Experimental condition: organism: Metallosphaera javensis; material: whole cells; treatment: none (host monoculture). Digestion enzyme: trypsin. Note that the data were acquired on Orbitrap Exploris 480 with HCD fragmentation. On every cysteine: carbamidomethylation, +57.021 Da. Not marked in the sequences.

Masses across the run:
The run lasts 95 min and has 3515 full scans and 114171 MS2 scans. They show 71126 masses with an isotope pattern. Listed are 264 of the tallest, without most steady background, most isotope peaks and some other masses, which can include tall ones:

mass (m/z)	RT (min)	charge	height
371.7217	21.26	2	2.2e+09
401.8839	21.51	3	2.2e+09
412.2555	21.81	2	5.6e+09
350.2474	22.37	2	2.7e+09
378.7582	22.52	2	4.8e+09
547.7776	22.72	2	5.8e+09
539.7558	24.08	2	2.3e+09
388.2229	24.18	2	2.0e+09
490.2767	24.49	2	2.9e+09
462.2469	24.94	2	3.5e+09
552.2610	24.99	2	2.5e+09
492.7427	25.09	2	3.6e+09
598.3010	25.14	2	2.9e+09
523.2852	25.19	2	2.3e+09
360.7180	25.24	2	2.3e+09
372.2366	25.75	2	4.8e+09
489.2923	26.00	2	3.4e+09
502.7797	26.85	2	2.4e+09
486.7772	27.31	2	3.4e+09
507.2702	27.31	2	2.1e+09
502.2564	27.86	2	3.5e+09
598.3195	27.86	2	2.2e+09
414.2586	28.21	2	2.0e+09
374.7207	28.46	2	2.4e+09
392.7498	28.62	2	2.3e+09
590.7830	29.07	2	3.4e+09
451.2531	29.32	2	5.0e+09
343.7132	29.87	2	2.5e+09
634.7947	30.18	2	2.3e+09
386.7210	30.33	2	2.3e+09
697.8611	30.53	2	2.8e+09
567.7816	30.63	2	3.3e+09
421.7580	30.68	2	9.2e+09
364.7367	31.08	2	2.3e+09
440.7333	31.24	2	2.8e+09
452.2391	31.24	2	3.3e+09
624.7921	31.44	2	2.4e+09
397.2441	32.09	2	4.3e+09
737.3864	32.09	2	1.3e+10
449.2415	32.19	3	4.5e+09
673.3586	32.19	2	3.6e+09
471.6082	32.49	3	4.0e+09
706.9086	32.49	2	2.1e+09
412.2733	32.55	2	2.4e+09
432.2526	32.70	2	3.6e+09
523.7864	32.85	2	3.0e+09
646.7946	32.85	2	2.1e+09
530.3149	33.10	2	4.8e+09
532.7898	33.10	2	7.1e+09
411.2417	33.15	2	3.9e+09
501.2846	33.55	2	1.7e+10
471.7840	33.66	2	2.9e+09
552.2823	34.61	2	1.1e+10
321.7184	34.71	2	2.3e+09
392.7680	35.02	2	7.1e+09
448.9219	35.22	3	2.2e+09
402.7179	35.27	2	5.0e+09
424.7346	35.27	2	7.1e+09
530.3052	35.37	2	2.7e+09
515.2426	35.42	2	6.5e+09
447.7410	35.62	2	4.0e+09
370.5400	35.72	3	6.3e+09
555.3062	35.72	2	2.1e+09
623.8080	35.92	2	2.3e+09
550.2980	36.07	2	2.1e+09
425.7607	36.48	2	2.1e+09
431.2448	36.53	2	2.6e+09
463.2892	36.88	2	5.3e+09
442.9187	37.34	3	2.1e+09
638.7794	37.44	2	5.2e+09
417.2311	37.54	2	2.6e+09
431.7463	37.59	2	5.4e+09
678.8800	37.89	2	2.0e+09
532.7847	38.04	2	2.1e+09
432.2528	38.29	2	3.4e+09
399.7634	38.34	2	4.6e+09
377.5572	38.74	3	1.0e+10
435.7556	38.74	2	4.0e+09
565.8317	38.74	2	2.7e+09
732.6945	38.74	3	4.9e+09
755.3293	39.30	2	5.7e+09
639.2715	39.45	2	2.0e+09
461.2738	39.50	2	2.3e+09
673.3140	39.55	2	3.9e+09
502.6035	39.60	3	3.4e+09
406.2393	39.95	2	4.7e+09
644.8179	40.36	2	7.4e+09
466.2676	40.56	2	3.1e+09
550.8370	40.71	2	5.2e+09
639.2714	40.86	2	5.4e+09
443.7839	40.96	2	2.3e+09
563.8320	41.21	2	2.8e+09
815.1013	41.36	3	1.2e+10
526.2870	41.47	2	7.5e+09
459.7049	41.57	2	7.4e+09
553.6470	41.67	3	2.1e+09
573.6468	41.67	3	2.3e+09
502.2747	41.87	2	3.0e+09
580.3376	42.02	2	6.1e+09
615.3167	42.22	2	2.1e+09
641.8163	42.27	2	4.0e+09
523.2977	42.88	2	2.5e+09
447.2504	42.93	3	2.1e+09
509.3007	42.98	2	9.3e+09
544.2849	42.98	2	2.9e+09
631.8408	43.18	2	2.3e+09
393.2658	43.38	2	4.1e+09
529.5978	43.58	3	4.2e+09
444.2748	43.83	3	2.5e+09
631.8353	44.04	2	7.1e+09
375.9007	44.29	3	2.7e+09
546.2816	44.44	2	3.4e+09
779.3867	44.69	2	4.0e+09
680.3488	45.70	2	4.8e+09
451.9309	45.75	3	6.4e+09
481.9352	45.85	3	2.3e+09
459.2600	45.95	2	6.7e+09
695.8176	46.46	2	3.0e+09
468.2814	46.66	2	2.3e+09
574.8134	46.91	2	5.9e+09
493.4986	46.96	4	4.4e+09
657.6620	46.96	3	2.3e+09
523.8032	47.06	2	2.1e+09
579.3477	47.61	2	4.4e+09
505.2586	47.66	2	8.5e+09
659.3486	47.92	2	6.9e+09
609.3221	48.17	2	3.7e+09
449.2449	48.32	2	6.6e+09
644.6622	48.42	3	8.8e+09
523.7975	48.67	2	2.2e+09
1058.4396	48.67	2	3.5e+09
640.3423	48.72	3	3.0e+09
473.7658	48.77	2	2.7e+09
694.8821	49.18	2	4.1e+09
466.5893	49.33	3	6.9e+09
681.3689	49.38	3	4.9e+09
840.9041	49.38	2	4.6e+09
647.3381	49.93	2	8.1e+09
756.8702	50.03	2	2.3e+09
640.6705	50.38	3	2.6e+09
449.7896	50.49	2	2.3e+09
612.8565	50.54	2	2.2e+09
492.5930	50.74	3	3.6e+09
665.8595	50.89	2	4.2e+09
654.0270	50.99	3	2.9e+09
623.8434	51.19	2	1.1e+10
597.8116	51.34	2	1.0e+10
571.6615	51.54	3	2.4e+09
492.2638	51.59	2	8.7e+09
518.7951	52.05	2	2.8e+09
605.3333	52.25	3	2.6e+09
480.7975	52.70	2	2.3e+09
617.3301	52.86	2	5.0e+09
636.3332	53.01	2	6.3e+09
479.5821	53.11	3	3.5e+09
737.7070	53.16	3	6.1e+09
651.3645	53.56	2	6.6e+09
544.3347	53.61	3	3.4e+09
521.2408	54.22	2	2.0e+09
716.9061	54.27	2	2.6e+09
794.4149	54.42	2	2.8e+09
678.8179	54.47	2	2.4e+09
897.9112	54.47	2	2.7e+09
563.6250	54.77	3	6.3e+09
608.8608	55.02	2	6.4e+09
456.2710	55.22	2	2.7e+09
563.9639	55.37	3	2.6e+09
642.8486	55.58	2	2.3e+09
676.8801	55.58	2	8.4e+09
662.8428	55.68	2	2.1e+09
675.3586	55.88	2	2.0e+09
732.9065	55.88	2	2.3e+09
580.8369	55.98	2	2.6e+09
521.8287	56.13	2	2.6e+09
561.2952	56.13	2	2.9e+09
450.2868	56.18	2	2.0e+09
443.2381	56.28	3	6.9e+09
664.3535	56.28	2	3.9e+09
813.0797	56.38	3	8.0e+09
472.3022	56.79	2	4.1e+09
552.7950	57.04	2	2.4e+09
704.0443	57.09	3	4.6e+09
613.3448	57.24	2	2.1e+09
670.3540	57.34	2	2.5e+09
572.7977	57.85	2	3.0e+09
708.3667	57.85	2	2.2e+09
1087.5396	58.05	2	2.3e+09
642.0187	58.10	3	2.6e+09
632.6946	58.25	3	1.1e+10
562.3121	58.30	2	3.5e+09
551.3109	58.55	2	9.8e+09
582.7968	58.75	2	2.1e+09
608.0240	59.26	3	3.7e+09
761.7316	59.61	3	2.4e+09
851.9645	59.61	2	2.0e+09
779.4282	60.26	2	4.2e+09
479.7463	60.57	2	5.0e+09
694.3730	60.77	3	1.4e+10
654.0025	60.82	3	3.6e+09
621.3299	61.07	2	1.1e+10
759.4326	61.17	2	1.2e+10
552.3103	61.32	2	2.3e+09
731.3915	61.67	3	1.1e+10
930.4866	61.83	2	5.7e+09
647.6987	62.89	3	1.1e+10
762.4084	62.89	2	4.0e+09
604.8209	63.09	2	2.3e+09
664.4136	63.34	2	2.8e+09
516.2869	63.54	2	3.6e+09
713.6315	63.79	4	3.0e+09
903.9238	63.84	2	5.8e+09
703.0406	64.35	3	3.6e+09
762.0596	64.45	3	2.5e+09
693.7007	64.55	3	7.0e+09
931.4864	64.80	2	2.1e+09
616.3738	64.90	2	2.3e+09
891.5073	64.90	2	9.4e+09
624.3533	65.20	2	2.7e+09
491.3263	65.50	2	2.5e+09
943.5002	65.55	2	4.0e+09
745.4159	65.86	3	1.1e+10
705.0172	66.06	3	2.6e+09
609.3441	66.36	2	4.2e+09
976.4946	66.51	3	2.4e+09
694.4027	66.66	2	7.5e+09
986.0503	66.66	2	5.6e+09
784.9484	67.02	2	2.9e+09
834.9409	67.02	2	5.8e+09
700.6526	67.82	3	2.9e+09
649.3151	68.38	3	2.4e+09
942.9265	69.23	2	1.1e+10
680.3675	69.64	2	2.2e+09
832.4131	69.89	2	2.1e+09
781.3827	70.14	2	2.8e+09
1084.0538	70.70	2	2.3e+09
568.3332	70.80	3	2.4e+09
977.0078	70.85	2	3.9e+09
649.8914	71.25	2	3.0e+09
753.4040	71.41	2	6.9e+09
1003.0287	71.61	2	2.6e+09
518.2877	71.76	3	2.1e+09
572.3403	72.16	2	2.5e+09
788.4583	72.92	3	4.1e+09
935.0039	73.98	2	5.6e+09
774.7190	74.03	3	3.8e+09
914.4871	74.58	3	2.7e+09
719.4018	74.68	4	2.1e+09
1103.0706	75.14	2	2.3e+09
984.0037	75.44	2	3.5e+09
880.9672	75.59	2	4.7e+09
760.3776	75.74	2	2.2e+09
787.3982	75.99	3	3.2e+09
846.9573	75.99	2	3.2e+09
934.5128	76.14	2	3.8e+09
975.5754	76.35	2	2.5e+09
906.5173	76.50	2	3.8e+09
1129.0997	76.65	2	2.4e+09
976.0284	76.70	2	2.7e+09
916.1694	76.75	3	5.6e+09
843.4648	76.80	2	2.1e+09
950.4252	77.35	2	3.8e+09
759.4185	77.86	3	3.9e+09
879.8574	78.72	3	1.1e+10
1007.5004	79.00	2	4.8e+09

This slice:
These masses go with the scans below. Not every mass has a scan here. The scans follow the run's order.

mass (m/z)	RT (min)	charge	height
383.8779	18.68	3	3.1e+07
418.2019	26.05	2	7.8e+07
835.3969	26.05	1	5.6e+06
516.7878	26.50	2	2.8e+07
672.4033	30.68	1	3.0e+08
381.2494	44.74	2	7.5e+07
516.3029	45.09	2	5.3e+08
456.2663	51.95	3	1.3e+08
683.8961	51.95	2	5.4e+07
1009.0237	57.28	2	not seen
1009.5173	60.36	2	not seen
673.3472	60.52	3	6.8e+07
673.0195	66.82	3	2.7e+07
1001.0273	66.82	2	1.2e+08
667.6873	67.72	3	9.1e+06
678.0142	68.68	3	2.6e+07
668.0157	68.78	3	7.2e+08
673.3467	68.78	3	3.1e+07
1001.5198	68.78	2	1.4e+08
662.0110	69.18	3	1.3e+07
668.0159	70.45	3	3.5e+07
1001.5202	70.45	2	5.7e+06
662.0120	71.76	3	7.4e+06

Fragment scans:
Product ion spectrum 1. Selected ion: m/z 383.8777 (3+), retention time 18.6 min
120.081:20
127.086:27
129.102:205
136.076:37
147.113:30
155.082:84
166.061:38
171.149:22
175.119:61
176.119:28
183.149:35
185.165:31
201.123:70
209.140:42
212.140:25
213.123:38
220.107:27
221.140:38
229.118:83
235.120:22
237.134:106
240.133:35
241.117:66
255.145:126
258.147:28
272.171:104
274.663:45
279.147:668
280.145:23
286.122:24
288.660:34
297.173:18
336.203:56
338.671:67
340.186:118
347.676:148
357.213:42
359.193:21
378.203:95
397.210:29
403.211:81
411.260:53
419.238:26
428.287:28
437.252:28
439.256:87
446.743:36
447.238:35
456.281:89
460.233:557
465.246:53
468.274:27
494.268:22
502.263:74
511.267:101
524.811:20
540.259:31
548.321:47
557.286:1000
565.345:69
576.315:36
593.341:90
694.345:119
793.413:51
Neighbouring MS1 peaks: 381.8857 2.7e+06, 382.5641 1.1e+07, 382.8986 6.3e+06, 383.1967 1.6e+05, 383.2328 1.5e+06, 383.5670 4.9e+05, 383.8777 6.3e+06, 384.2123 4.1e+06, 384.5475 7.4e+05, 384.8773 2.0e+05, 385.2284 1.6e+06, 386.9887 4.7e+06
Peak annotations: -
Possible peptides: unassigned

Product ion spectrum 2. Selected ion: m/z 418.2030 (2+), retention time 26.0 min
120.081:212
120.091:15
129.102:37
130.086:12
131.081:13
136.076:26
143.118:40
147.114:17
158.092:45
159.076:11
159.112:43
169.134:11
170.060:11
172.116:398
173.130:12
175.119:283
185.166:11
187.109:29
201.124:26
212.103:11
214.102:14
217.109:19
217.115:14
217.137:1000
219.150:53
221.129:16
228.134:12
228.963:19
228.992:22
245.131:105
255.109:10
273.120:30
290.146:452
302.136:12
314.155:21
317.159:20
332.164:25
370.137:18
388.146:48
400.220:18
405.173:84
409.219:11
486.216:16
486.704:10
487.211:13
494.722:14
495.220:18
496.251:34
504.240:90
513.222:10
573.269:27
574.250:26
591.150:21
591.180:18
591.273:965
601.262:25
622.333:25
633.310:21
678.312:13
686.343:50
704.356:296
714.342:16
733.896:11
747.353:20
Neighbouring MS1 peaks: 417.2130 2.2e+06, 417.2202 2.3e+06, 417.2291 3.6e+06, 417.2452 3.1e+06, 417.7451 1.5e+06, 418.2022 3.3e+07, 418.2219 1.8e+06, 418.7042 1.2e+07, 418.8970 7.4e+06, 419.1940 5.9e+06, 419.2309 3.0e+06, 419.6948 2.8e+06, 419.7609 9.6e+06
Peak annotations:
* 175.119 = y1
* 290.146 = y2
* 405.173 = y3
* 504.240 = y4
* 591.273 = y5
* 704.356 = y6
* 245.131 = b2
* 332.164 = b3
* 158.092 = y1-NH3
* 273.120 = y2-NH3
* 388.146 = y3-NH3
* 487.211 = y4-NH3
* 574.250 = y5-NH3
* 686.343 = y6-H2O
* 314.155 = b3-H2O
* 217.137 = a2
* 159.112 = int(SV-CO)
* 173.130 = int(LS-CO)
* 187.109 = int(SV)
* 201.124 = int(LS)
* 302.136 = int(SVD)
Possible peptides:
#1 MLSVDDR | 0.99

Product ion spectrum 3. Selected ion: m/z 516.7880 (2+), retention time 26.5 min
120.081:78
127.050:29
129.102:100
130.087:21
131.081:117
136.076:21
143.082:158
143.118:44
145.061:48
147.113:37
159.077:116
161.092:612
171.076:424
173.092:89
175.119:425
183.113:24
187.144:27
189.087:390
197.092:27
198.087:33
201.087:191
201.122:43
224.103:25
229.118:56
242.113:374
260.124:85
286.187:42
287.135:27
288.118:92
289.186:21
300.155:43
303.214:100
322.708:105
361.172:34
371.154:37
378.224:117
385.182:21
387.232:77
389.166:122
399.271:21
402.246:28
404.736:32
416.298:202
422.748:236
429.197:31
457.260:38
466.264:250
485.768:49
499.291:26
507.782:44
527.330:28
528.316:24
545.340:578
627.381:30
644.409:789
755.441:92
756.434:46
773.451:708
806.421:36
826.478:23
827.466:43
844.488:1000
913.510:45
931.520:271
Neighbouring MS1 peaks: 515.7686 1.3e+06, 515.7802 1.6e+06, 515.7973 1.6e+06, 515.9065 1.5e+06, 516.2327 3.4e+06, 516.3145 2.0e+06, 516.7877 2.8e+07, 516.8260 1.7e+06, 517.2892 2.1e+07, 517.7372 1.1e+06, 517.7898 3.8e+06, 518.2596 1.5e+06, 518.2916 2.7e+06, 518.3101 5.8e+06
Peak annotations:
* 175.119 = y1
* 303.214 = y2
* 416.298 = y3
* 545.340 = y4
* 644.409 = y5
* 322.708 = y5²⁺
* 773.451 = y6
* 387.232 = y6²⁺
* 844.488 = y7
* 422.748 = y7²⁺
* 931.520 = y8
* 466.264 = y8²⁺
* 189.087 = b2
* 260.124 = b3
* 389.166 = b4
* 286.187 = y2-NH3
* 399.271 = y3-NH3
* 527.330 = y4-H2O
* 528.316 = y4-NH3
* 627.381 = y5-NH3
* 755.441 = y6-H2O
* 378.224 = y6-H2O²⁺
* 826.478 = y7-H2O
* 827.466 = y7-NH3
* 913.510 = y8-H2O
* 457.260 = y8-H2O²⁺
* 171.076 = b2-H2O
* 242.113 = b3-H2O
* 371.154 = b4-H2O
* 161.092 = a2
* 361.172 = a4
* 507.782 = prec-H2O²⁺
* 131.081 = int(SA-CO)
* 159.077 = int(SA)
* 173.092 = int(AE-CO)
* 201.087 = int(AE)
* 201.122 = int(EV-CO)
* 229.118 = int(EV)
* 288.118 = int(SAE)
* 300.155 = int(AEV)
* 429.197 = int(AEVE)
Possible peptides:
#1 TSAEVEIKR | 0.99

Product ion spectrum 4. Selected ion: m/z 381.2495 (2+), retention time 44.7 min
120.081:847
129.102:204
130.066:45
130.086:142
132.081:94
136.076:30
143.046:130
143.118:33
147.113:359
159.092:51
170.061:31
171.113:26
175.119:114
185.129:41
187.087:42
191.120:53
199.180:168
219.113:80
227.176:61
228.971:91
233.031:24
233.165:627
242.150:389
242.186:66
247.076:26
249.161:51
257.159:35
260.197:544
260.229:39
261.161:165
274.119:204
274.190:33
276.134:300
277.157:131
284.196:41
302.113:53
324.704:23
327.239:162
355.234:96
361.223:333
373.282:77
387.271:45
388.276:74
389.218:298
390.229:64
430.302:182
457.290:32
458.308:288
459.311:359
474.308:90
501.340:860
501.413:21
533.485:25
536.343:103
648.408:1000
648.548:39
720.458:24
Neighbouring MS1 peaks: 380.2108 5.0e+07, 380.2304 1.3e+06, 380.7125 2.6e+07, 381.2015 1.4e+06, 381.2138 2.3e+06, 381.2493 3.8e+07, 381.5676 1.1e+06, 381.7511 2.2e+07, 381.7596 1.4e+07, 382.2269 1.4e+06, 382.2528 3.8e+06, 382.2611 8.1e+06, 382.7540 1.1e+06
Peak annotations:
* 147.113 = y1
* 260.197 = y2
* 373.282 = y3
* 430.302 = y4
* 501.340 = y5
* 648.408 = y6
* 324.704 = y6²⁺
* 261.161 = b2
* 389.218 = b4
* 129.102 = y1-H2O
* 130.086 = y1-NH3
* 242.186 = y2-H2O
* 233.165 = a2
* 361.223 = a4
* 143.118 = int(GL-CO)
* 171.113 = int(GL)
* 191.120 = int(FA-CO)
* 199.180 = int(LI-CO)
* 219.113 = int(FA)
* 227.176 = int(LI)
* 242.150 = int(AGL)
* 276.134 = int(FAG)
* 284.196 = int(GLI)
* 355.234 = int(AGLI)
* 120.081 = F immonium
Possible peptides:
#1 IFAGLIK | 0.95

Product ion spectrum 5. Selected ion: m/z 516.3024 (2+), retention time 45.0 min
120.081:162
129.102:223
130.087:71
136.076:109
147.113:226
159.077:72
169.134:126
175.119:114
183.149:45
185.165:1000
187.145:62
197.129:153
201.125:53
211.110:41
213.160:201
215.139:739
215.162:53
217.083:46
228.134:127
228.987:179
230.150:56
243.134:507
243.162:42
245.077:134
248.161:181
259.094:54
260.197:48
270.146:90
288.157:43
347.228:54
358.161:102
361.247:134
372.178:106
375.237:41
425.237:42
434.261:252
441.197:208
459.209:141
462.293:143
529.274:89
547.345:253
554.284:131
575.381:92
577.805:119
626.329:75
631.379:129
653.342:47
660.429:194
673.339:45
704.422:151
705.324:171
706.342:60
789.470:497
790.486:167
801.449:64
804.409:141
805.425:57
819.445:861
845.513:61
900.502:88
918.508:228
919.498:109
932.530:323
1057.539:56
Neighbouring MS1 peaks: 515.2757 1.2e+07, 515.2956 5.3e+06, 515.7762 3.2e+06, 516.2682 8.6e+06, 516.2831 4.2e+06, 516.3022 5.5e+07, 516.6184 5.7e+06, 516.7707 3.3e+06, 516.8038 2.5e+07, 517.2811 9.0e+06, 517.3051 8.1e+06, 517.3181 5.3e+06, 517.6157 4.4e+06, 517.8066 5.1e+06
Peak annotations:
* 147.113 = y1
* 248.161 = y2
* 361.247 = y3
* 462.293 = y4
* 575.381 = y5
* 704.422 = y6
* 819.445 = y7
* 932.530 = y8
* 213.160 = b2
* 129.102 = y1-H2O
* 130.087 = y1-NH3
* 230.150 = y2-H2O
* 185.165 = a2
* 358.161 = int(LDE)
* 459.209 = int(DELT)
Possible peptides:
#1 VLDELTLTK | 0.99

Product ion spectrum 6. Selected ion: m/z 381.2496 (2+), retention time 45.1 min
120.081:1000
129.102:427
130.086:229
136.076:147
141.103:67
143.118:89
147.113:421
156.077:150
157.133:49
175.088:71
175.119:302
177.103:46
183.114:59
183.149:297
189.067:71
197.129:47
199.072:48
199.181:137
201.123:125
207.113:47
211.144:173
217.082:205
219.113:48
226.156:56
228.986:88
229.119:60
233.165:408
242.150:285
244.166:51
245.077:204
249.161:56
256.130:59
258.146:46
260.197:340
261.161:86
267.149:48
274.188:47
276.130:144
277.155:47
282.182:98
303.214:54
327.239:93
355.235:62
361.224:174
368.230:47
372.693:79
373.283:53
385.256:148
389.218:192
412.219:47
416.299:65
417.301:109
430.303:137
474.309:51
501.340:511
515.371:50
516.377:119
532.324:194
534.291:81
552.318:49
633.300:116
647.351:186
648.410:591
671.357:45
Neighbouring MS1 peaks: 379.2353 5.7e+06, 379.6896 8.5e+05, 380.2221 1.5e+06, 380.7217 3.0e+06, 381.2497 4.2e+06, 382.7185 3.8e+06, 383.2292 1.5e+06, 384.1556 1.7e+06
Same precursor as scan 4 and at about the same time. Recurring here: that scan's b2, b4, y1, y2, y3, y4, y5 and y6.
Peak annotations:
* 147.113 = y1
* 260.197 = y2
* 373.283 = y3
* 430.303 = y4
* 501.340 = y5
* 648.410 = y6
* 261.161 = b2
* 389.218 = b4
* 129.102 = y1-H2O
* 130.086 = y1-NH3
* 233.165 = a2
* 361.224 = a4
* 219.113 = int(FA)
* 242.150 = int(AGL)
* 355.235 = int(AGLI)
* 120.081 = F immonium
Possible peptides:
#1 IFAGLIK | 0.95

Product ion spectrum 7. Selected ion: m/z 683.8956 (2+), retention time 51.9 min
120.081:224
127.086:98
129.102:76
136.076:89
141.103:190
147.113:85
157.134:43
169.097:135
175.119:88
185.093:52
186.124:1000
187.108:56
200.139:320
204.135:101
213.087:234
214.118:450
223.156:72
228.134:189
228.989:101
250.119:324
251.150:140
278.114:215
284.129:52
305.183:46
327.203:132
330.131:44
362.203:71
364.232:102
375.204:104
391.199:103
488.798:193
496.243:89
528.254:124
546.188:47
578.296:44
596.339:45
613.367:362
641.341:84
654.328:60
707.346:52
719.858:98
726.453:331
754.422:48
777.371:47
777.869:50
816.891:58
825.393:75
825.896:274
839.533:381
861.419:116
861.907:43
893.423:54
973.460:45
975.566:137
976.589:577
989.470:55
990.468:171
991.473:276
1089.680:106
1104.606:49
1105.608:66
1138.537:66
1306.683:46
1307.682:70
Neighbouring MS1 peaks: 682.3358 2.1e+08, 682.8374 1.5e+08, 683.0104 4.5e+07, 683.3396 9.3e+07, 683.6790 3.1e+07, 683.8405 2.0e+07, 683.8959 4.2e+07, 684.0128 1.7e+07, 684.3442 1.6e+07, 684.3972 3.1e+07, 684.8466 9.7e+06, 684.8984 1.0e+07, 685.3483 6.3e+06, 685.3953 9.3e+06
Peak annotations:
* 175.119 = y1
* 613.367 = y5
* 726.453 = y6
* 839.533 = y7
* 976.589 = y8
* 488.798 = y8²⁺
* 1089.680 = y9
* 278.114 = b2
* 391.199 = b3
* 528.254 = b4
* 641.341 = b5
* 754.422 = b6
* 596.339 = y5-NH3
* 250.119 = a2
* 364.232 = int(IHL)
* 136.076 = Y immonium
Possible peptides:
#1 NYIHLIPLVER | 0.99

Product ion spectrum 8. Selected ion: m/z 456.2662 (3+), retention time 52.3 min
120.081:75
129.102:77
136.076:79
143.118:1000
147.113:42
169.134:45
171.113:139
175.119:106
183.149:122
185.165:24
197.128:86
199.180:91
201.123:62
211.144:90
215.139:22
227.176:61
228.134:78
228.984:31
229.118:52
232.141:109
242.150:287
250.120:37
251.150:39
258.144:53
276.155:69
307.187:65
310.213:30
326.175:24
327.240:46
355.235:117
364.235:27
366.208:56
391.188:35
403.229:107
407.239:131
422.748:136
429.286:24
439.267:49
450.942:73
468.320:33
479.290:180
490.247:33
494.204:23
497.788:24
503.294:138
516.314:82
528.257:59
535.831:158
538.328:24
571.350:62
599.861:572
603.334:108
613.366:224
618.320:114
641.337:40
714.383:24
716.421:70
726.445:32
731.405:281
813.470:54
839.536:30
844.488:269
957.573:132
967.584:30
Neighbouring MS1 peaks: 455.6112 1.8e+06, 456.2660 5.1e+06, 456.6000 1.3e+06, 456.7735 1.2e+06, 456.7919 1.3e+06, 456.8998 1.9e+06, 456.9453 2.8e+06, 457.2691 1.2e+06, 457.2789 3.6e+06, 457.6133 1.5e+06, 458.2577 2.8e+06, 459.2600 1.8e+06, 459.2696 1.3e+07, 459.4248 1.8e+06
Same neutral mass as scan 7, in a different charge state and at about the same time. Recurring here: that scan's b4, b5, y1, y5, y6 and y7.
Peak annotations:
* 175.119 = y1
* 403.229 = y3
* 516.314 = y4
* 613.366 = y5
* 307.187 = y5²⁺
* 726.445 = y6
* 839.536 = y7
* 528.257 = b4
* 641.337 = b5
* 250.120 = a2
* 136.076 = Y immonium
Possible peptides:
#1 NYIHLIPLVER | 0.90

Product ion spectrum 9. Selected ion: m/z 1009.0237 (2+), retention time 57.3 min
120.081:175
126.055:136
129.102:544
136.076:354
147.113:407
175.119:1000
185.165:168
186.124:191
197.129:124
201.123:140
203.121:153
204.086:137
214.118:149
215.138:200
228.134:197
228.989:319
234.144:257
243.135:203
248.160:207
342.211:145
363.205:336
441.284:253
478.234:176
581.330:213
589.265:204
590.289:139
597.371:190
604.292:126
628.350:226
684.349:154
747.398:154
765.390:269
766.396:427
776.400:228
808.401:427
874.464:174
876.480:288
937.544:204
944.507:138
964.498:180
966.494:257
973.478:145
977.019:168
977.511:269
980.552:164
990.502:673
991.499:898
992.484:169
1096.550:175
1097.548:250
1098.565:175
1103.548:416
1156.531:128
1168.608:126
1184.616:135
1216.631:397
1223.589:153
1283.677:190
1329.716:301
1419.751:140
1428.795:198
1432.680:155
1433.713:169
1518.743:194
Peak annotations:
* 147.113 = y1
* 248.160 = y2
* 581.330 = y5
* 966.494 = y9
* 1103.548 = y10
* 1216.631 = y11
* 1329.716 = y12
* 1428.795 = y13
* 214.118 = b2
* 589.265 = b5
* 129.102 = y1-H2O
* 186.124 = a2
* 136.076 = Y immonium
Possible peptides:
#1 NVDM(ox)LVILHDNGVYGLTK | 0.99

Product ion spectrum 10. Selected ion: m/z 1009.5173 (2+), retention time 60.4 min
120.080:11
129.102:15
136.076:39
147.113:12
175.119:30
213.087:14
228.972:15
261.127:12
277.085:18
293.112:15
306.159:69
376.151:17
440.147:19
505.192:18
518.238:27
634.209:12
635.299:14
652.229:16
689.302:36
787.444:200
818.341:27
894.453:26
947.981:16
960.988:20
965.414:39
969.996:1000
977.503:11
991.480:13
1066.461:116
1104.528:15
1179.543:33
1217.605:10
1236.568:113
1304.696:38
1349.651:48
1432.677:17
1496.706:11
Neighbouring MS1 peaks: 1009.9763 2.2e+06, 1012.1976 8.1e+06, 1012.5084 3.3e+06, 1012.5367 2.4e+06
Peak annotations:
* 147.113 = y1
* 1104.528 = y10
* 1217.605 = y11
* 129.102 = y1-H2O
* 894.453 = y16-NH3²⁺
* 136.076 = Y immonium
Possible peptides:
#1 NVDM(ox)LVILHDN(deam)GVYGLTK | 0.35

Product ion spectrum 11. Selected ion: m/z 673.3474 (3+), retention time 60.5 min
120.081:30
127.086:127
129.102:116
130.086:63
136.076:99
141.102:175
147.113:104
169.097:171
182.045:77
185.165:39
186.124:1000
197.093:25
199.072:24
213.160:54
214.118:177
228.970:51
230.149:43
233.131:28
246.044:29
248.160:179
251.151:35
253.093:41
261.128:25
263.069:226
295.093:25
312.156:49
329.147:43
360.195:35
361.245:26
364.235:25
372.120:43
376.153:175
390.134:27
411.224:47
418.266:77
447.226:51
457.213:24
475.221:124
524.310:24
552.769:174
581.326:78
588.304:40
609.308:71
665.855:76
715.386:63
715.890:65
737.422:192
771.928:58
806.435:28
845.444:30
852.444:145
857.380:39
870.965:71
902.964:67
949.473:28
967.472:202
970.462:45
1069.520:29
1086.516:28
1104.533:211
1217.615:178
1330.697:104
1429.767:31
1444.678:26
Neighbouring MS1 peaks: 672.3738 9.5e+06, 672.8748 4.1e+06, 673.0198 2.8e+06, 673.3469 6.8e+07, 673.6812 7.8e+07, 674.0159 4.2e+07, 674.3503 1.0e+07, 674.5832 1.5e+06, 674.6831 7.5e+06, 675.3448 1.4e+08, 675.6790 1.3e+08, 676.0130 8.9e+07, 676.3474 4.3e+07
Against scan 9, the neutral mass is about 0.99 Da heavier. Shared peaks include that scan's b2, y1, y2 and y5. Shifted by that mass: that scan's y9 to 967.472, y10 to 1104.533, y11 to 1217.615, y12 to 1330.697, y13 to 1429.767.
Peak annotations:
* 147.113 = y1
* 248.160 = y2
* 361.245 = y3
* 418.266 = y4
* 581.326 = y5
* 737.422 = y7
* 852.444 = y8
* 967.472 = y9
* 1104.533 = y10
* 552.769 = y10²⁺
* 1217.615 = y11
* 609.308 = y11²⁺
* 1330.697 = y12
* 665.855 = y12²⁺
* 1429.767 = y13
* 715.386 = y13²⁺
* 771.928 = y14²⁺
* 845.444 = y15²⁺
* 902.964 = y16²⁺
* 214.118 = b2
* 329.147 = b3
* 129.102 = y1-H2O
* 130.086 = y1-NH3
* 230.149 = y2-H2O
* 949.473 = y9-H2O
* 1086.516 = y10-H2O
* 870.965 = y16-CH4SO²⁺
* 197.093 = b2-NH3
* 186.124 = a2
* 185.165 = int(LV-CO)
* 213.160 = int(LV)
* 233.131 = int(M(ox)L-CO)
* 251.151 = int(LH)
* 253.093 = int(HD)
* 261.128 = int(M(ox)L)
* 263.069 = int(DM(ox))
* 360.195 = int(M(ox)LV)
* 364.235 = int(ILH)
* 376.153 = int(DM(ox)L)
* 475.221 = int(VDM(ox)L)
* 136.076 = Y immonium
* 715.890 = y13²⁺ isotope
Possible peptides:
#1 NVDM(ox)LVILHDN(deam)GVYGLTK | 0.99

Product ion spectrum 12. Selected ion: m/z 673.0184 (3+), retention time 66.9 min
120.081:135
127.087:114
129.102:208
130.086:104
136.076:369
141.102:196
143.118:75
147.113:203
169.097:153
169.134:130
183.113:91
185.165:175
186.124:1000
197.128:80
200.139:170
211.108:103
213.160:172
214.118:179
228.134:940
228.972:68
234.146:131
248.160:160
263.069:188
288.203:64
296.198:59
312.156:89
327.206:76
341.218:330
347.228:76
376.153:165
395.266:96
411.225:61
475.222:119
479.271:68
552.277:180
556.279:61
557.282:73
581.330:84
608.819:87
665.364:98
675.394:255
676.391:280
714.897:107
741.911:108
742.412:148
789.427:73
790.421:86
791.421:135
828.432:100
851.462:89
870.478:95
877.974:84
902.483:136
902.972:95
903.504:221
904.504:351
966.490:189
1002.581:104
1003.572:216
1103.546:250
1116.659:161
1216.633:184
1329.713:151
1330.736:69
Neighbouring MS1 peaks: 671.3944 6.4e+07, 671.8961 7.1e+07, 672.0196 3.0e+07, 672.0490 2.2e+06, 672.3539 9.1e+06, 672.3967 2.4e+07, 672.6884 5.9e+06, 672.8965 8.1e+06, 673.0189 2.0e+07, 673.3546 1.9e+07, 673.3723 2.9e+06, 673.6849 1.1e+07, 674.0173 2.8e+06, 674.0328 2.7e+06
The same neutral mass as scan 9, at another charge, but 10 min later. Recurring here: that scan's b2, y1, y2, y5, y9, y10, y11 and y12.
Peak annotations:
* 147.113 = y1
* 248.160 = y2
* 581.330 = y5
* 851.462 = y8
* 966.490 = y9
* 1103.546 = y10
* 552.277 = y10²⁺
* 1216.633 = y11
* 608.819 = y11²⁺
* 1329.713 = y12
* 665.364 = y12²⁺
* 714.897 = y13²⁺
* 214.118 = b2
* 129.102 = y1-H2O
* 130.086 = y1-NH3
* 186.124 = a2
* 376.153 = int(DM(ox)L)
* 475.222 = int(VDM(ox)L)
* 136.076 = Y immonium
Possible peptides:
#1 NVDM(ox)LVILHDNGVYGLTK | 0.99

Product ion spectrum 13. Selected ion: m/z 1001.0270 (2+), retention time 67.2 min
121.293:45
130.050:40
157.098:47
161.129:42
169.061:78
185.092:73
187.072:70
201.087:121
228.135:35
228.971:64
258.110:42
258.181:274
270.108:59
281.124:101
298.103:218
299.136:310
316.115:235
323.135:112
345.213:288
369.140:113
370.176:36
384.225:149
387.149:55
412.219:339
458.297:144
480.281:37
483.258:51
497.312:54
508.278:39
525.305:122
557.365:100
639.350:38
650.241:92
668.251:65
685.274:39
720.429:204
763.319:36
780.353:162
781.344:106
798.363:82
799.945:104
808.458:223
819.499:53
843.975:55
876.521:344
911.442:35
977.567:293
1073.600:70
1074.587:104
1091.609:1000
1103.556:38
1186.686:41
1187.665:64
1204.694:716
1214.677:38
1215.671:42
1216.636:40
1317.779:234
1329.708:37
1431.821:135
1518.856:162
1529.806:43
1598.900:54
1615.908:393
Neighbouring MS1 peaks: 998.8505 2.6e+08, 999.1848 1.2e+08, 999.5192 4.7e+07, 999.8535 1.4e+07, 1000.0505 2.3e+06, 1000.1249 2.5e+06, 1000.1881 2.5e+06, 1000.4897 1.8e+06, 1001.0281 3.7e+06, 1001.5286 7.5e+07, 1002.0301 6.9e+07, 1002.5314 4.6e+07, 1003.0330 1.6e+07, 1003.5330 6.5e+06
Relative to scan 9, this peptide measures about 15.99 Da lighter. Recurring here: scan 9's y10, y11 and y12.
Peak annotations:
* 1103.556 = y10
* 1216.636 = y11
* 1329.708 = y12
Possible peptides:
#1 NVDMLVILHDNGVYGLTK | 0.60

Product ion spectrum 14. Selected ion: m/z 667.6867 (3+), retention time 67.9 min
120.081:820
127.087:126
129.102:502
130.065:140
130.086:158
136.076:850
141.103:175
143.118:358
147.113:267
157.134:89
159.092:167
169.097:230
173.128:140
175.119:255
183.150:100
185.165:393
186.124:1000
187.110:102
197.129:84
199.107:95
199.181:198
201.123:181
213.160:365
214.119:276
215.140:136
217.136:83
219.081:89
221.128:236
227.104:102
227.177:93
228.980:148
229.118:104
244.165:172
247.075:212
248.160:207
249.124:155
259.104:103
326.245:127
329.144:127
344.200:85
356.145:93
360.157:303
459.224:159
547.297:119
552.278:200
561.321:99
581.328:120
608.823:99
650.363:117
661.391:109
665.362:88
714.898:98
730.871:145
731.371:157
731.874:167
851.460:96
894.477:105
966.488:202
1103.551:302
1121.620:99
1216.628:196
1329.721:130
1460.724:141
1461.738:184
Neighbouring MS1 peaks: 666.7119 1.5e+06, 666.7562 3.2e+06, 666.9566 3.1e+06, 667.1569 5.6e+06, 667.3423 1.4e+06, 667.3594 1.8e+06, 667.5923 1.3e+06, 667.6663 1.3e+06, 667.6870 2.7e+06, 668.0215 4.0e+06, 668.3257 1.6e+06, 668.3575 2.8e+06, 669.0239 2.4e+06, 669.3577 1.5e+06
Relative to scan 9, this peptide measures about 15.99 Da lighter. Shared peaks include that scan's b2, y1, y2, y5, y9, y10, y11 and y12.
Peak annotations:
* 147.113 = y1
* 248.160 = y2
* 581.328 = y5
* 851.460 = y8
* 966.488 = y9
* 1103.551 = y10
* 552.278 = y10²⁺
* 1216.628 = y11
* 608.823 = y11²⁺
* 1329.721 = y12
* 665.362 = y12²⁺
* 714.898 = y13²⁺
* 894.477 = y16²⁺
* 214.119 = b2
* 329.144 = b3
* 129.102 = y1-H2O
* 130.086 = y1-NH3
* 201.123 = y4-NH3²⁺
* 186.124 = a2
* 326.245 = int(LVI)
* 344.200 = int(MLV)
* 360.157 = int(DML)
* 459.224 = int(VDML)
* 136.076 = Y immonium
Possible peptides:
#1 NVDMLVILHDNGVYGLTK | 0.99

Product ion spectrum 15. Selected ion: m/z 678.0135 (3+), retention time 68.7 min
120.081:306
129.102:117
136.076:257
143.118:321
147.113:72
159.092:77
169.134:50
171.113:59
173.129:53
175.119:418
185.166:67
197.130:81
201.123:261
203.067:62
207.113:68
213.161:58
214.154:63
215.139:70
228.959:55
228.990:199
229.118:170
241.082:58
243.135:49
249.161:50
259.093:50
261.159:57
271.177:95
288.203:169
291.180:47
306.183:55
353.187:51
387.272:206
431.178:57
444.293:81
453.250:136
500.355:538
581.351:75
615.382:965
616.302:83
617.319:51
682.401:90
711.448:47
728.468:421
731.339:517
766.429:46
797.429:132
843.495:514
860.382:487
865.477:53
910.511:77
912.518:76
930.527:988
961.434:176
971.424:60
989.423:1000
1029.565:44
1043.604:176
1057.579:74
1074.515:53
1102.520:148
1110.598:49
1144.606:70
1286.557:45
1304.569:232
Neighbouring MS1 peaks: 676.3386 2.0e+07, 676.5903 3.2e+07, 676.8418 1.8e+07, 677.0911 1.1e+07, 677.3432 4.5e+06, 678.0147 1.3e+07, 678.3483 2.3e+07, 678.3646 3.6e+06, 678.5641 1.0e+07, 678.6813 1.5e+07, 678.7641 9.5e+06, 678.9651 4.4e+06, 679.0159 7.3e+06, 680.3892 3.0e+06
Peak annotations: -
Possible peptides: unassigned

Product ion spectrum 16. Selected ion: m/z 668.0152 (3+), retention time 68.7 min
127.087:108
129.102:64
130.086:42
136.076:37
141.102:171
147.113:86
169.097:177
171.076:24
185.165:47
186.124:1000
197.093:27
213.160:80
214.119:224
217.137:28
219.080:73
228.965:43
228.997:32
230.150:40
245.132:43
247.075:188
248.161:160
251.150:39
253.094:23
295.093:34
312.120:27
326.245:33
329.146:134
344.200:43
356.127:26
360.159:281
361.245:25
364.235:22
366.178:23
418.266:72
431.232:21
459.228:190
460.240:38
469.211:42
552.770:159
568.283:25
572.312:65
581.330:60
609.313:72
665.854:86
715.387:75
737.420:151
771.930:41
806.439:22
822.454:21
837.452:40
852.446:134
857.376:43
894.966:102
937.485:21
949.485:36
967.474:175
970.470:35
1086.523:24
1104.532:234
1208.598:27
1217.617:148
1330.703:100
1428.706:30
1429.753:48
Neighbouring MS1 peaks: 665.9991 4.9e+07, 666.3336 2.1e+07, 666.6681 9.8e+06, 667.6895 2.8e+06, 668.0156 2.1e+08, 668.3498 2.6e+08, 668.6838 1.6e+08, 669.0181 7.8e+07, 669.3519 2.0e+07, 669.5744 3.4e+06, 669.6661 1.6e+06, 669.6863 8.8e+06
Compared with scan 14, the neutral mass is about 0.99 Da heavier. Shared peaks include that scan's b2, b3, y1, y2 and y5. Shifted by that mass, divided by the ion's charge: that scan's y8 to 852.446, y9 to 967.474, y10 to 1104.532, y10²⁺ to 552.770, y11 to 1217.617.
Peak annotations:
* 147.113 = y1
* 248.161 = y2
* 361.245 = y3
* 418.266 = y4
* 581.330 = y5
* 737.420 = y7
* 852.446 = y8
* 967.474 = y9
* 1104.532 = y10
* 552.770 = y10²⁺
* 1217.617 = y11
* 609.313 = y11²⁺
* 1330.703 = y12
* 665.854 = y12²⁺
* 715.387 = y13²⁺
* 771.930 = y14²⁺
* 837.452 = y15²⁺
* 894.966 = y16²⁺
* 214.119 = b2
* 329.146 = b3
* 129.102 = y1-H2O
* 130.086 = y1-NH3
* 230.150 = y2-H2O
* 1086.523 = y10-H2O
* 197.093 = b2-NH3
* 312.120 = b3-NH3
* 186.124 = a2
* 185.165 = int(LV-CO)
* 213.160 = int(LV)
* 217.137 = int(ML-CO)
* 219.080 = int(DM-CO)
* 245.132 = int(ML)
* 247.075 = int(DM)
* 251.150 = int(LH)
* 253.094 = int(HD)
* 326.245 = int(LVI)
* 344.200 = int(MLV)
* 360.159 = int(DML)
* 364.235 = int(ILH)
* 366.178 = int(LHD)
* 459.228 = int(VDML)
* 136.076 = Y immonium
Possible peptides:
#1 NVDMLVILHDN(deam)GVYGLTK | 0.99

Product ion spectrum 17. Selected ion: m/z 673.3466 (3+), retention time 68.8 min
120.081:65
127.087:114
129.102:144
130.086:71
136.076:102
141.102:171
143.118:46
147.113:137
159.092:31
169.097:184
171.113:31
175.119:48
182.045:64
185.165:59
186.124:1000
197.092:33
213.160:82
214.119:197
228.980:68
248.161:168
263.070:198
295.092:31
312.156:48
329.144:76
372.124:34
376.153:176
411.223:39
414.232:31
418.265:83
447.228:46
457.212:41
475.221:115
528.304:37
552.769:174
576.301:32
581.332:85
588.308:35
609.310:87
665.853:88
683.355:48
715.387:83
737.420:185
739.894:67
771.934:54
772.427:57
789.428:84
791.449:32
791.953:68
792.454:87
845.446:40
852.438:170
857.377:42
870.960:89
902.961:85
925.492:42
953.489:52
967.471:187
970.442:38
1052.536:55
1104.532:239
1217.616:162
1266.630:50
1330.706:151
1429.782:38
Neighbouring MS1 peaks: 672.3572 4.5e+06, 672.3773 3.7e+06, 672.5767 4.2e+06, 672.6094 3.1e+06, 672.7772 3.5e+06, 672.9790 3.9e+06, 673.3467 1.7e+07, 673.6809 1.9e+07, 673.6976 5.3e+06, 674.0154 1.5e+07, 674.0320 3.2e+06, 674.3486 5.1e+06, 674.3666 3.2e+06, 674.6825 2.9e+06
The same precursor as scan 11, but 8 min later. Recurring here: scan 11's y11²⁺, y12, y12²⁺, y13, y13²⁺, y14²⁺, y15²⁺ and y16²⁺.
Peak annotations:
* 147.113 = y1
* 248.161 = y2
* 418.265 = y4
* 581.332 = y5
* 737.420 = y7
* 852.438 = y8
* 967.471 = y9
* 1104.532 = y10
* 552.769 = y10²⁺
* 1217.616 = y11
* 609.310 = y11²⁺
* 1330.706 = y12
* 665.853 = y12²⁺
* 1429.782 = y13
* 715.387 = y13²⁺
* 771.934 = y14²⁺
* 845.446 = y15²⁺
* 902.961 = y16²⁺
* 214.119 = b2
* 329.144 = b3
* 129.102 = y1-H2O
* 130.086 = y1-NH3
* 870.960 = y16-CH4SO²⁺
* 197.092 = b2-NH3
* 186.124 = a2
* 143.118 = int(GL-CO)
* 171.113 = int(GL)
* 185.165 = int(LV-CO)
* 213.160 = int(LV)
* 263.070 = int(DM(ox))
* 376.153 = int(DM(ox)L)
* 475.221 = int(VDM(ox)L)
* 136.076 = Y immonium
Possible peptides:
#1 NVDM(ox)LVILHDN(deam)GVYGLTK | 0.99

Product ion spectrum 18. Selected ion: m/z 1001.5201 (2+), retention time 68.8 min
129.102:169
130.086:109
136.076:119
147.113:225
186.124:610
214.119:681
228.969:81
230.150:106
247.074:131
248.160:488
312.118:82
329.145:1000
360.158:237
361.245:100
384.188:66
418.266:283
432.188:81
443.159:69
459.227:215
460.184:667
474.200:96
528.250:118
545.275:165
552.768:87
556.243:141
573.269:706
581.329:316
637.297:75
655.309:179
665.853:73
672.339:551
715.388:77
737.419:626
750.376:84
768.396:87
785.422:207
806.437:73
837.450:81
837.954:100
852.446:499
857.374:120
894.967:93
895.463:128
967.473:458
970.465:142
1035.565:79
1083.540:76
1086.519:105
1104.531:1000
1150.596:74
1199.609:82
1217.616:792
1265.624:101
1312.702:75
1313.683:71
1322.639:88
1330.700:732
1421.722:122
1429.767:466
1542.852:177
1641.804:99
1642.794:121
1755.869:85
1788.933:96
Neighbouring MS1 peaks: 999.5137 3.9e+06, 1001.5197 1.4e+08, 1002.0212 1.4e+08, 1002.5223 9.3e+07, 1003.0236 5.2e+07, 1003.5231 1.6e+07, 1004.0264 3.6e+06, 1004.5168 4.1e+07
The same neutral mass as scan 16, at another charge and at about the same time. The peaks in common include scan 16's y10, y10²⁺, y11, y12, y12²⁺, y13²⁺, y15²⁺ and y16²⁺.
Peak annotations:
* 147.113 = y1
* 248.160 = y2
* 361.245 = y3
* 418.266 = y4
* 581.329 = y5
* 737.419 = y7
* 852.446 = y8
* 967.473 = y9
* 1104.531 = y10
* 552.768 = y10²⁺
* 1217.616 = y11
* 1330.700 = y12
* 665.853 = y12²⁺
* 1429.767 = y13
* 715.388 = y13²⁺
* 1542.852 = y14
* 837.450 = y15²⁺
* 1788.933 = y16
* 894.967 = y16²⁺
* 214.119 = b2
* 329.145 = b3
* 460.184 = b4
* 573.269 = b5
* 672.339 = b6
* 785.422 = b7
* 1035.565 = b9
* 1150.596 = b10
* 1265.624 = b11
* 1322.639 = b12
* 1421.722 = b13
* 1641.804 = b15
* 129.102 = y1-H2O
* 130.086 = y1-NH3
* 230.150 = y2-H2O
* 1086.519 = y10-H2O
* 1199.609 = y11-H2O
* 1313.683 = y12-NH3
* 312.118 = b3-NH3
* 443.159 = b4-NH3
* 556.243 = b5-NH3
* 655.309 = b6-NH3
* 768.396 = b7-NH3
* 186.124 = a2
* 432.188 = a4
* 545.275 = a5
* 247.074 = int(DM)
* 360.158 = int(DML)
* 459.227 = int(VDML)
* 136.076 = Y immonium
* 837.954 = y15²⁺ isotope
* 895.463 = y16²⁺ isotope
* 1642.794 = b15 isotope
Possible peptides:
#1 NVDMLVILHDN(deam)GVYGLTK | 0.99

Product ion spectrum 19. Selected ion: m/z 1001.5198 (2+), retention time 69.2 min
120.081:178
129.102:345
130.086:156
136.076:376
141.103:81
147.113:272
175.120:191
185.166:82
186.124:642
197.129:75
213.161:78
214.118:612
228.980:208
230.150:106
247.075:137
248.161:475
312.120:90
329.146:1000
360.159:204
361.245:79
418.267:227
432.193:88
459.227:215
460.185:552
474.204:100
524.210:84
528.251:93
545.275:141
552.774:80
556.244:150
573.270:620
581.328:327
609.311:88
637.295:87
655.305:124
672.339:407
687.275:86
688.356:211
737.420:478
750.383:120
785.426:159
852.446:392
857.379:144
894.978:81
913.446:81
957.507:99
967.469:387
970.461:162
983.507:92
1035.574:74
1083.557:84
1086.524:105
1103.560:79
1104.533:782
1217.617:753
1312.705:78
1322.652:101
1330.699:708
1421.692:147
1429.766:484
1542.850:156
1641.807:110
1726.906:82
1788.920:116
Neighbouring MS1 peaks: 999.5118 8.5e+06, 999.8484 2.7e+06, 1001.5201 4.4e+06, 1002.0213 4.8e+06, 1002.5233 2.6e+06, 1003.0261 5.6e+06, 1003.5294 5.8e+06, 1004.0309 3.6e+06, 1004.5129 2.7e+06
The same precursor as scan 18 and at about the same time. The peaks in common include scan 18's y9, y10, y10²⁺, y11, y12, y13, y14 and y16.
Peak annotations:
* 147.113 = y1
* 248.161 = y2
* 361.245 = y3
* 418.267 = y4
* 581.328 = y5
* 737.420 = y7
* 852.446 = y8
* 967.469 = y9
* 1104.533 = y10
* 552.774 = y10²⁺
* 1217.617 = y11
* 609.311 = y11²⁺
* 1330.699 = y12
* 1429.766 = y13
* 1542.850 = y14
* 1788.920 = y16
* 214.118 = b2
* 329.146 = b3
* 460.185 = b4
* 573.270 = b5
* 672.339 = b6
* 785.426 = b7
* 1035.574 = b9
* 1322.652 = b12
* 1641.807 = b15
* 129.102 = y1-H2O
* 130.086 = y1-NH3
* 230.150 = y2-H2O
* 1086.524 = y10-H2O
* 312.120 = b3-NH3
* 556.244 = b5-NH3
* 186.124 = a2
* 432.193 = a4
* 545.275 = a5
* 185.166 = int(LV-CO)
* 213.161 = int(LV)
* 247.075 = int(DM)
* 360.159 = int(DML)
* 459.227 = int(VDML)
* 136.076 = Y immonium
Possible peptides:
#1 NVDMLVILHDN(deam)GVYGLTK | 0.99

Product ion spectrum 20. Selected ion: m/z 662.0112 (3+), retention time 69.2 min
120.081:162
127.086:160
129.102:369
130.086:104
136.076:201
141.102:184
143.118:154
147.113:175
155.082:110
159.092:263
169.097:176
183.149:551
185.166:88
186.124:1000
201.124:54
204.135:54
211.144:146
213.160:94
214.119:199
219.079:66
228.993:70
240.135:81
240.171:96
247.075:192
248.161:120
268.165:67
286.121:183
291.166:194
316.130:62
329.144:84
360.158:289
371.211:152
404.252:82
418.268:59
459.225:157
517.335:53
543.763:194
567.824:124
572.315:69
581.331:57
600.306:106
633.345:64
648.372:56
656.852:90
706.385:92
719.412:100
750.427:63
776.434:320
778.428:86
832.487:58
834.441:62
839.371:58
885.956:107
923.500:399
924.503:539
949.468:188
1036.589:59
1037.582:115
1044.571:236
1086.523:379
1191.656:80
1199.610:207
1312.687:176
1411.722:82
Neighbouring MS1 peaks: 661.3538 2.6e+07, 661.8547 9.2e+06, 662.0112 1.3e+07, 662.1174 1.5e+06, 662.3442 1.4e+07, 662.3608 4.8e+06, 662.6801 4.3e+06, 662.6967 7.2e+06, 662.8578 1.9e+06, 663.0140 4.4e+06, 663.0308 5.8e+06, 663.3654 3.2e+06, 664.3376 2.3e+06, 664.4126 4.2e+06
Against scan 14, the neutral mass is about 17.03 Da lighter. Recurring here: that scan's b2, b3, y1, y2 and y5. Shifted by that mass, divided by the ion's charge: scan 14's y8 to 834.441, y9 to 949.468, y10 to 1086.523, y10²⁺ to 543.763, y11 to 1199.610.
Peak annotations:
* 147.113 = y1
* 248.161 = y2
* 418.268 = y4
* 581.331 = y5
* 291.166 = y5²⁺
* 834.441 = y8
* 949.468 = y9
* 1086.523 = y10
* 543.763 = y10²⁺
* 1199.610 = y11
* 600.306 = y11²⁺
* 1312.687 = y12
* 656.852 = y12²⁺
* 706.385 = y13²⁺
* 885.956 = y16²⁺
* 214.119 = b2
* 329.144 = b3
* 129.102 = y1-H2O
* 130.086 = y1-NH3
* 201.124 = y4-NH3²⁺
* 719.412 = y7-H2O
* 186.124 = a2
* 360.158 = int(DML)
* 459.225 = int(VDML)
* 136.076 = Y immonium
Possible peptides:
#1 NVDMLVILHDN(-nh3)GVYGLTK | 0.75

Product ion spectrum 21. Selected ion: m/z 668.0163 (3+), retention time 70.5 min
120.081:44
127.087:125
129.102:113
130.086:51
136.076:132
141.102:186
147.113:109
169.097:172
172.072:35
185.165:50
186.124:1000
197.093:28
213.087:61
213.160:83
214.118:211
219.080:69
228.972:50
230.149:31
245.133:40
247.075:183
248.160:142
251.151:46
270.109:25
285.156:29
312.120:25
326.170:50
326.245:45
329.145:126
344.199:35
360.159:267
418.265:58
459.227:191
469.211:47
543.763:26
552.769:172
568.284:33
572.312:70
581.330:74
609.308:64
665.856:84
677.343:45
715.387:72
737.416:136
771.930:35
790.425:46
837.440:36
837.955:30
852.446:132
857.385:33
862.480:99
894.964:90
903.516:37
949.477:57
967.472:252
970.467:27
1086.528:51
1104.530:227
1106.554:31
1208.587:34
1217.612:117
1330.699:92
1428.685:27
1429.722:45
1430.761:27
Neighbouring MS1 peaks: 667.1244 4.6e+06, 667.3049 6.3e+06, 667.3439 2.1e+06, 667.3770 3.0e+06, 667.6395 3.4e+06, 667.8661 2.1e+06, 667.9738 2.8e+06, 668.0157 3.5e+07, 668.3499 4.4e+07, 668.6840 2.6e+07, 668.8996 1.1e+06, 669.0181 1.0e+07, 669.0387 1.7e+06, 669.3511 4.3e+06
Same neutral mass as scan 18, in a different charge state, but 2 min later. Shared peaks include that scan's y9, y10, y10²⁺, y11, y12, y12²⁺, y13²⁺ and y16²⁺.
Peak annotations:
* 147.113 = y1
* 248.160 = y2
* 418.265 = y4
* 581.330 = y5
* 737.416 = y7
* 852.446 = y8
* 967.472 = y9
* 1104.530 = y10
* 552.769 = y10²⁺
* 1217.612 = y11
* 609.308 = y11²⁺
* 1330.699 = y12
* 665.856 = y12²⁺
* 715.387 = y13²⁺
* 771.930 = y14²⁺
* 894.964 = y16²⁺
* 214.118 = b2
* 329.145 = b3
* 129.102 = y1-H2O
* 130.086 = y1-NH3
* 230.149 = y2-H2O
* 1086.528 = y10-H2O
* 543.763 = y10-H2O²⁺
* 197.093 = b2-NH3
* 312.120 = b3-NH3
* 186.124 = a2
* 185.165 = int(LV-CO)
* 213.160 = int(LV)
* 219.080 = int(DM-CO)
* 245.133 = int(ML)
* 247.075 = int(DM)
* 251.151 = int(LH)
* 326.245 = int(LVI)
* 344.199 = int(MLV)
* 360.159 = int(DML)
* 459.227 = int(VDML)
* 136.076 = Y immonium
Possible peptides:
#1 NVDMLVILHDN(deam)GVYGLTK | 0.99

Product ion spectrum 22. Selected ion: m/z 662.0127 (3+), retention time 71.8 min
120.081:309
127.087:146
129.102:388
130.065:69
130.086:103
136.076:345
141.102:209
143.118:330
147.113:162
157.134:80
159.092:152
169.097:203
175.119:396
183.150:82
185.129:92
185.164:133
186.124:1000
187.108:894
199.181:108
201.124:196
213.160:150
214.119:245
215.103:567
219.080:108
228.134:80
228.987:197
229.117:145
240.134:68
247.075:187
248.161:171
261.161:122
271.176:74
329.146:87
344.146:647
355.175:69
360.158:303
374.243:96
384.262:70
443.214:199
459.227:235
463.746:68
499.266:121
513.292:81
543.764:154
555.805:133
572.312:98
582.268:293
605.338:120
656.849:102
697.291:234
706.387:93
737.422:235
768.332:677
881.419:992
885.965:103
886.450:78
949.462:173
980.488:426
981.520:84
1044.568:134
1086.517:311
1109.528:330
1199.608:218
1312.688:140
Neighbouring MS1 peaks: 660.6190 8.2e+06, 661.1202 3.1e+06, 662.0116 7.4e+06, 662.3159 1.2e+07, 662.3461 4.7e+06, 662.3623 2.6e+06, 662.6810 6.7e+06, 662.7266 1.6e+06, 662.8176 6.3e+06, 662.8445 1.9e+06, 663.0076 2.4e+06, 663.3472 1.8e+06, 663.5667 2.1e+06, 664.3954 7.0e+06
Relative to scan 14, the neutral mass is about 17.02 Da lighter. The peaks in common include that scan's b2, b3, y1 and y2. Moved by the same mass, divided by the ion's charge: that scan's y9 to 949.462, y10 to 1086.517, y10²⁺ to 543.764, y11 to 1199.608, y12 to 1312.688.
Peak annotations:
* 147.113 = y1
* 248.161 = y2
* 737.422 = y7
* 949.462 = y9
* 1086.517 = y10
* 543.764 = y10²⁺
* 1199.608 = y11
* 1312.688 = y12
* 656.849 = y12²⁺
* 706.387 = y13²⁺
* 885.965 = y16²⁺
* 214.119 = b2
* 329.146 = b3
* 129.102 = y1-H2O
* 130.086 = y1-NH3
* 201.124 = y4-NH3²⁺
* 186.124 = a2
* 360.158 = int(DML)
* 459.227 = int(VDML)
* 136.076 = Y immonium
Possible peptides:
#1 NVDMLVILHDN(-nh3)GVYGLTK | 0.75

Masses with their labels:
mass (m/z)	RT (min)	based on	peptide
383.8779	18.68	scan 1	not assigned
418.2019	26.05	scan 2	MLSVDDR
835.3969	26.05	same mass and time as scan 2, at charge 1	MLSVDDR
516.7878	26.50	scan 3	TSAEVEIKR
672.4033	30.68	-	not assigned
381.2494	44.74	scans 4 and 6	IFAGLIK
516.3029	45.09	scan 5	VLDELTLTK
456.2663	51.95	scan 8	NYIHLIPLVER
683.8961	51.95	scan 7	NYIHLIPLVER
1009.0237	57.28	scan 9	NVDM(ox)LVILHDNGVYGLTK
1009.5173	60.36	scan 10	NVDM(ox)LVILHDN(deam)GVYGLTK (only a guess)
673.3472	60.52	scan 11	NVDM(ox)LVILHDN(deam)GVYGLTK
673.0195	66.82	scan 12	NVDM(ox)LVILHDNGVYGLTK
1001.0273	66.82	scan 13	NVDMLVILHDNGVYGLTK (uncertain)
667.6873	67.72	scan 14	NVDMLVILHDNGVYGLTK
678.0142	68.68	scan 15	not assigned
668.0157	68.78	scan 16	NVDMLVILHDN(deam)GVYGLTK
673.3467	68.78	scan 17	NVDM(ox)LVILHDN(deam)GVYGLTK
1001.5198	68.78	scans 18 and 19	NVDMLVILHDN(deam)GVYGLTK
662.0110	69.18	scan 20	NVDMLVILHDN(-nh3)GVYGLTK (uncertain)
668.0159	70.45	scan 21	NVDMLVILHDN(deam)GVYGLTK
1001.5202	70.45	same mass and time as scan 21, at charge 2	NVDMLVILHDN(deam)GVYGLTK
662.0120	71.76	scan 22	NVDMLVILHDN(-nh3)GVYGLTK (uncertain)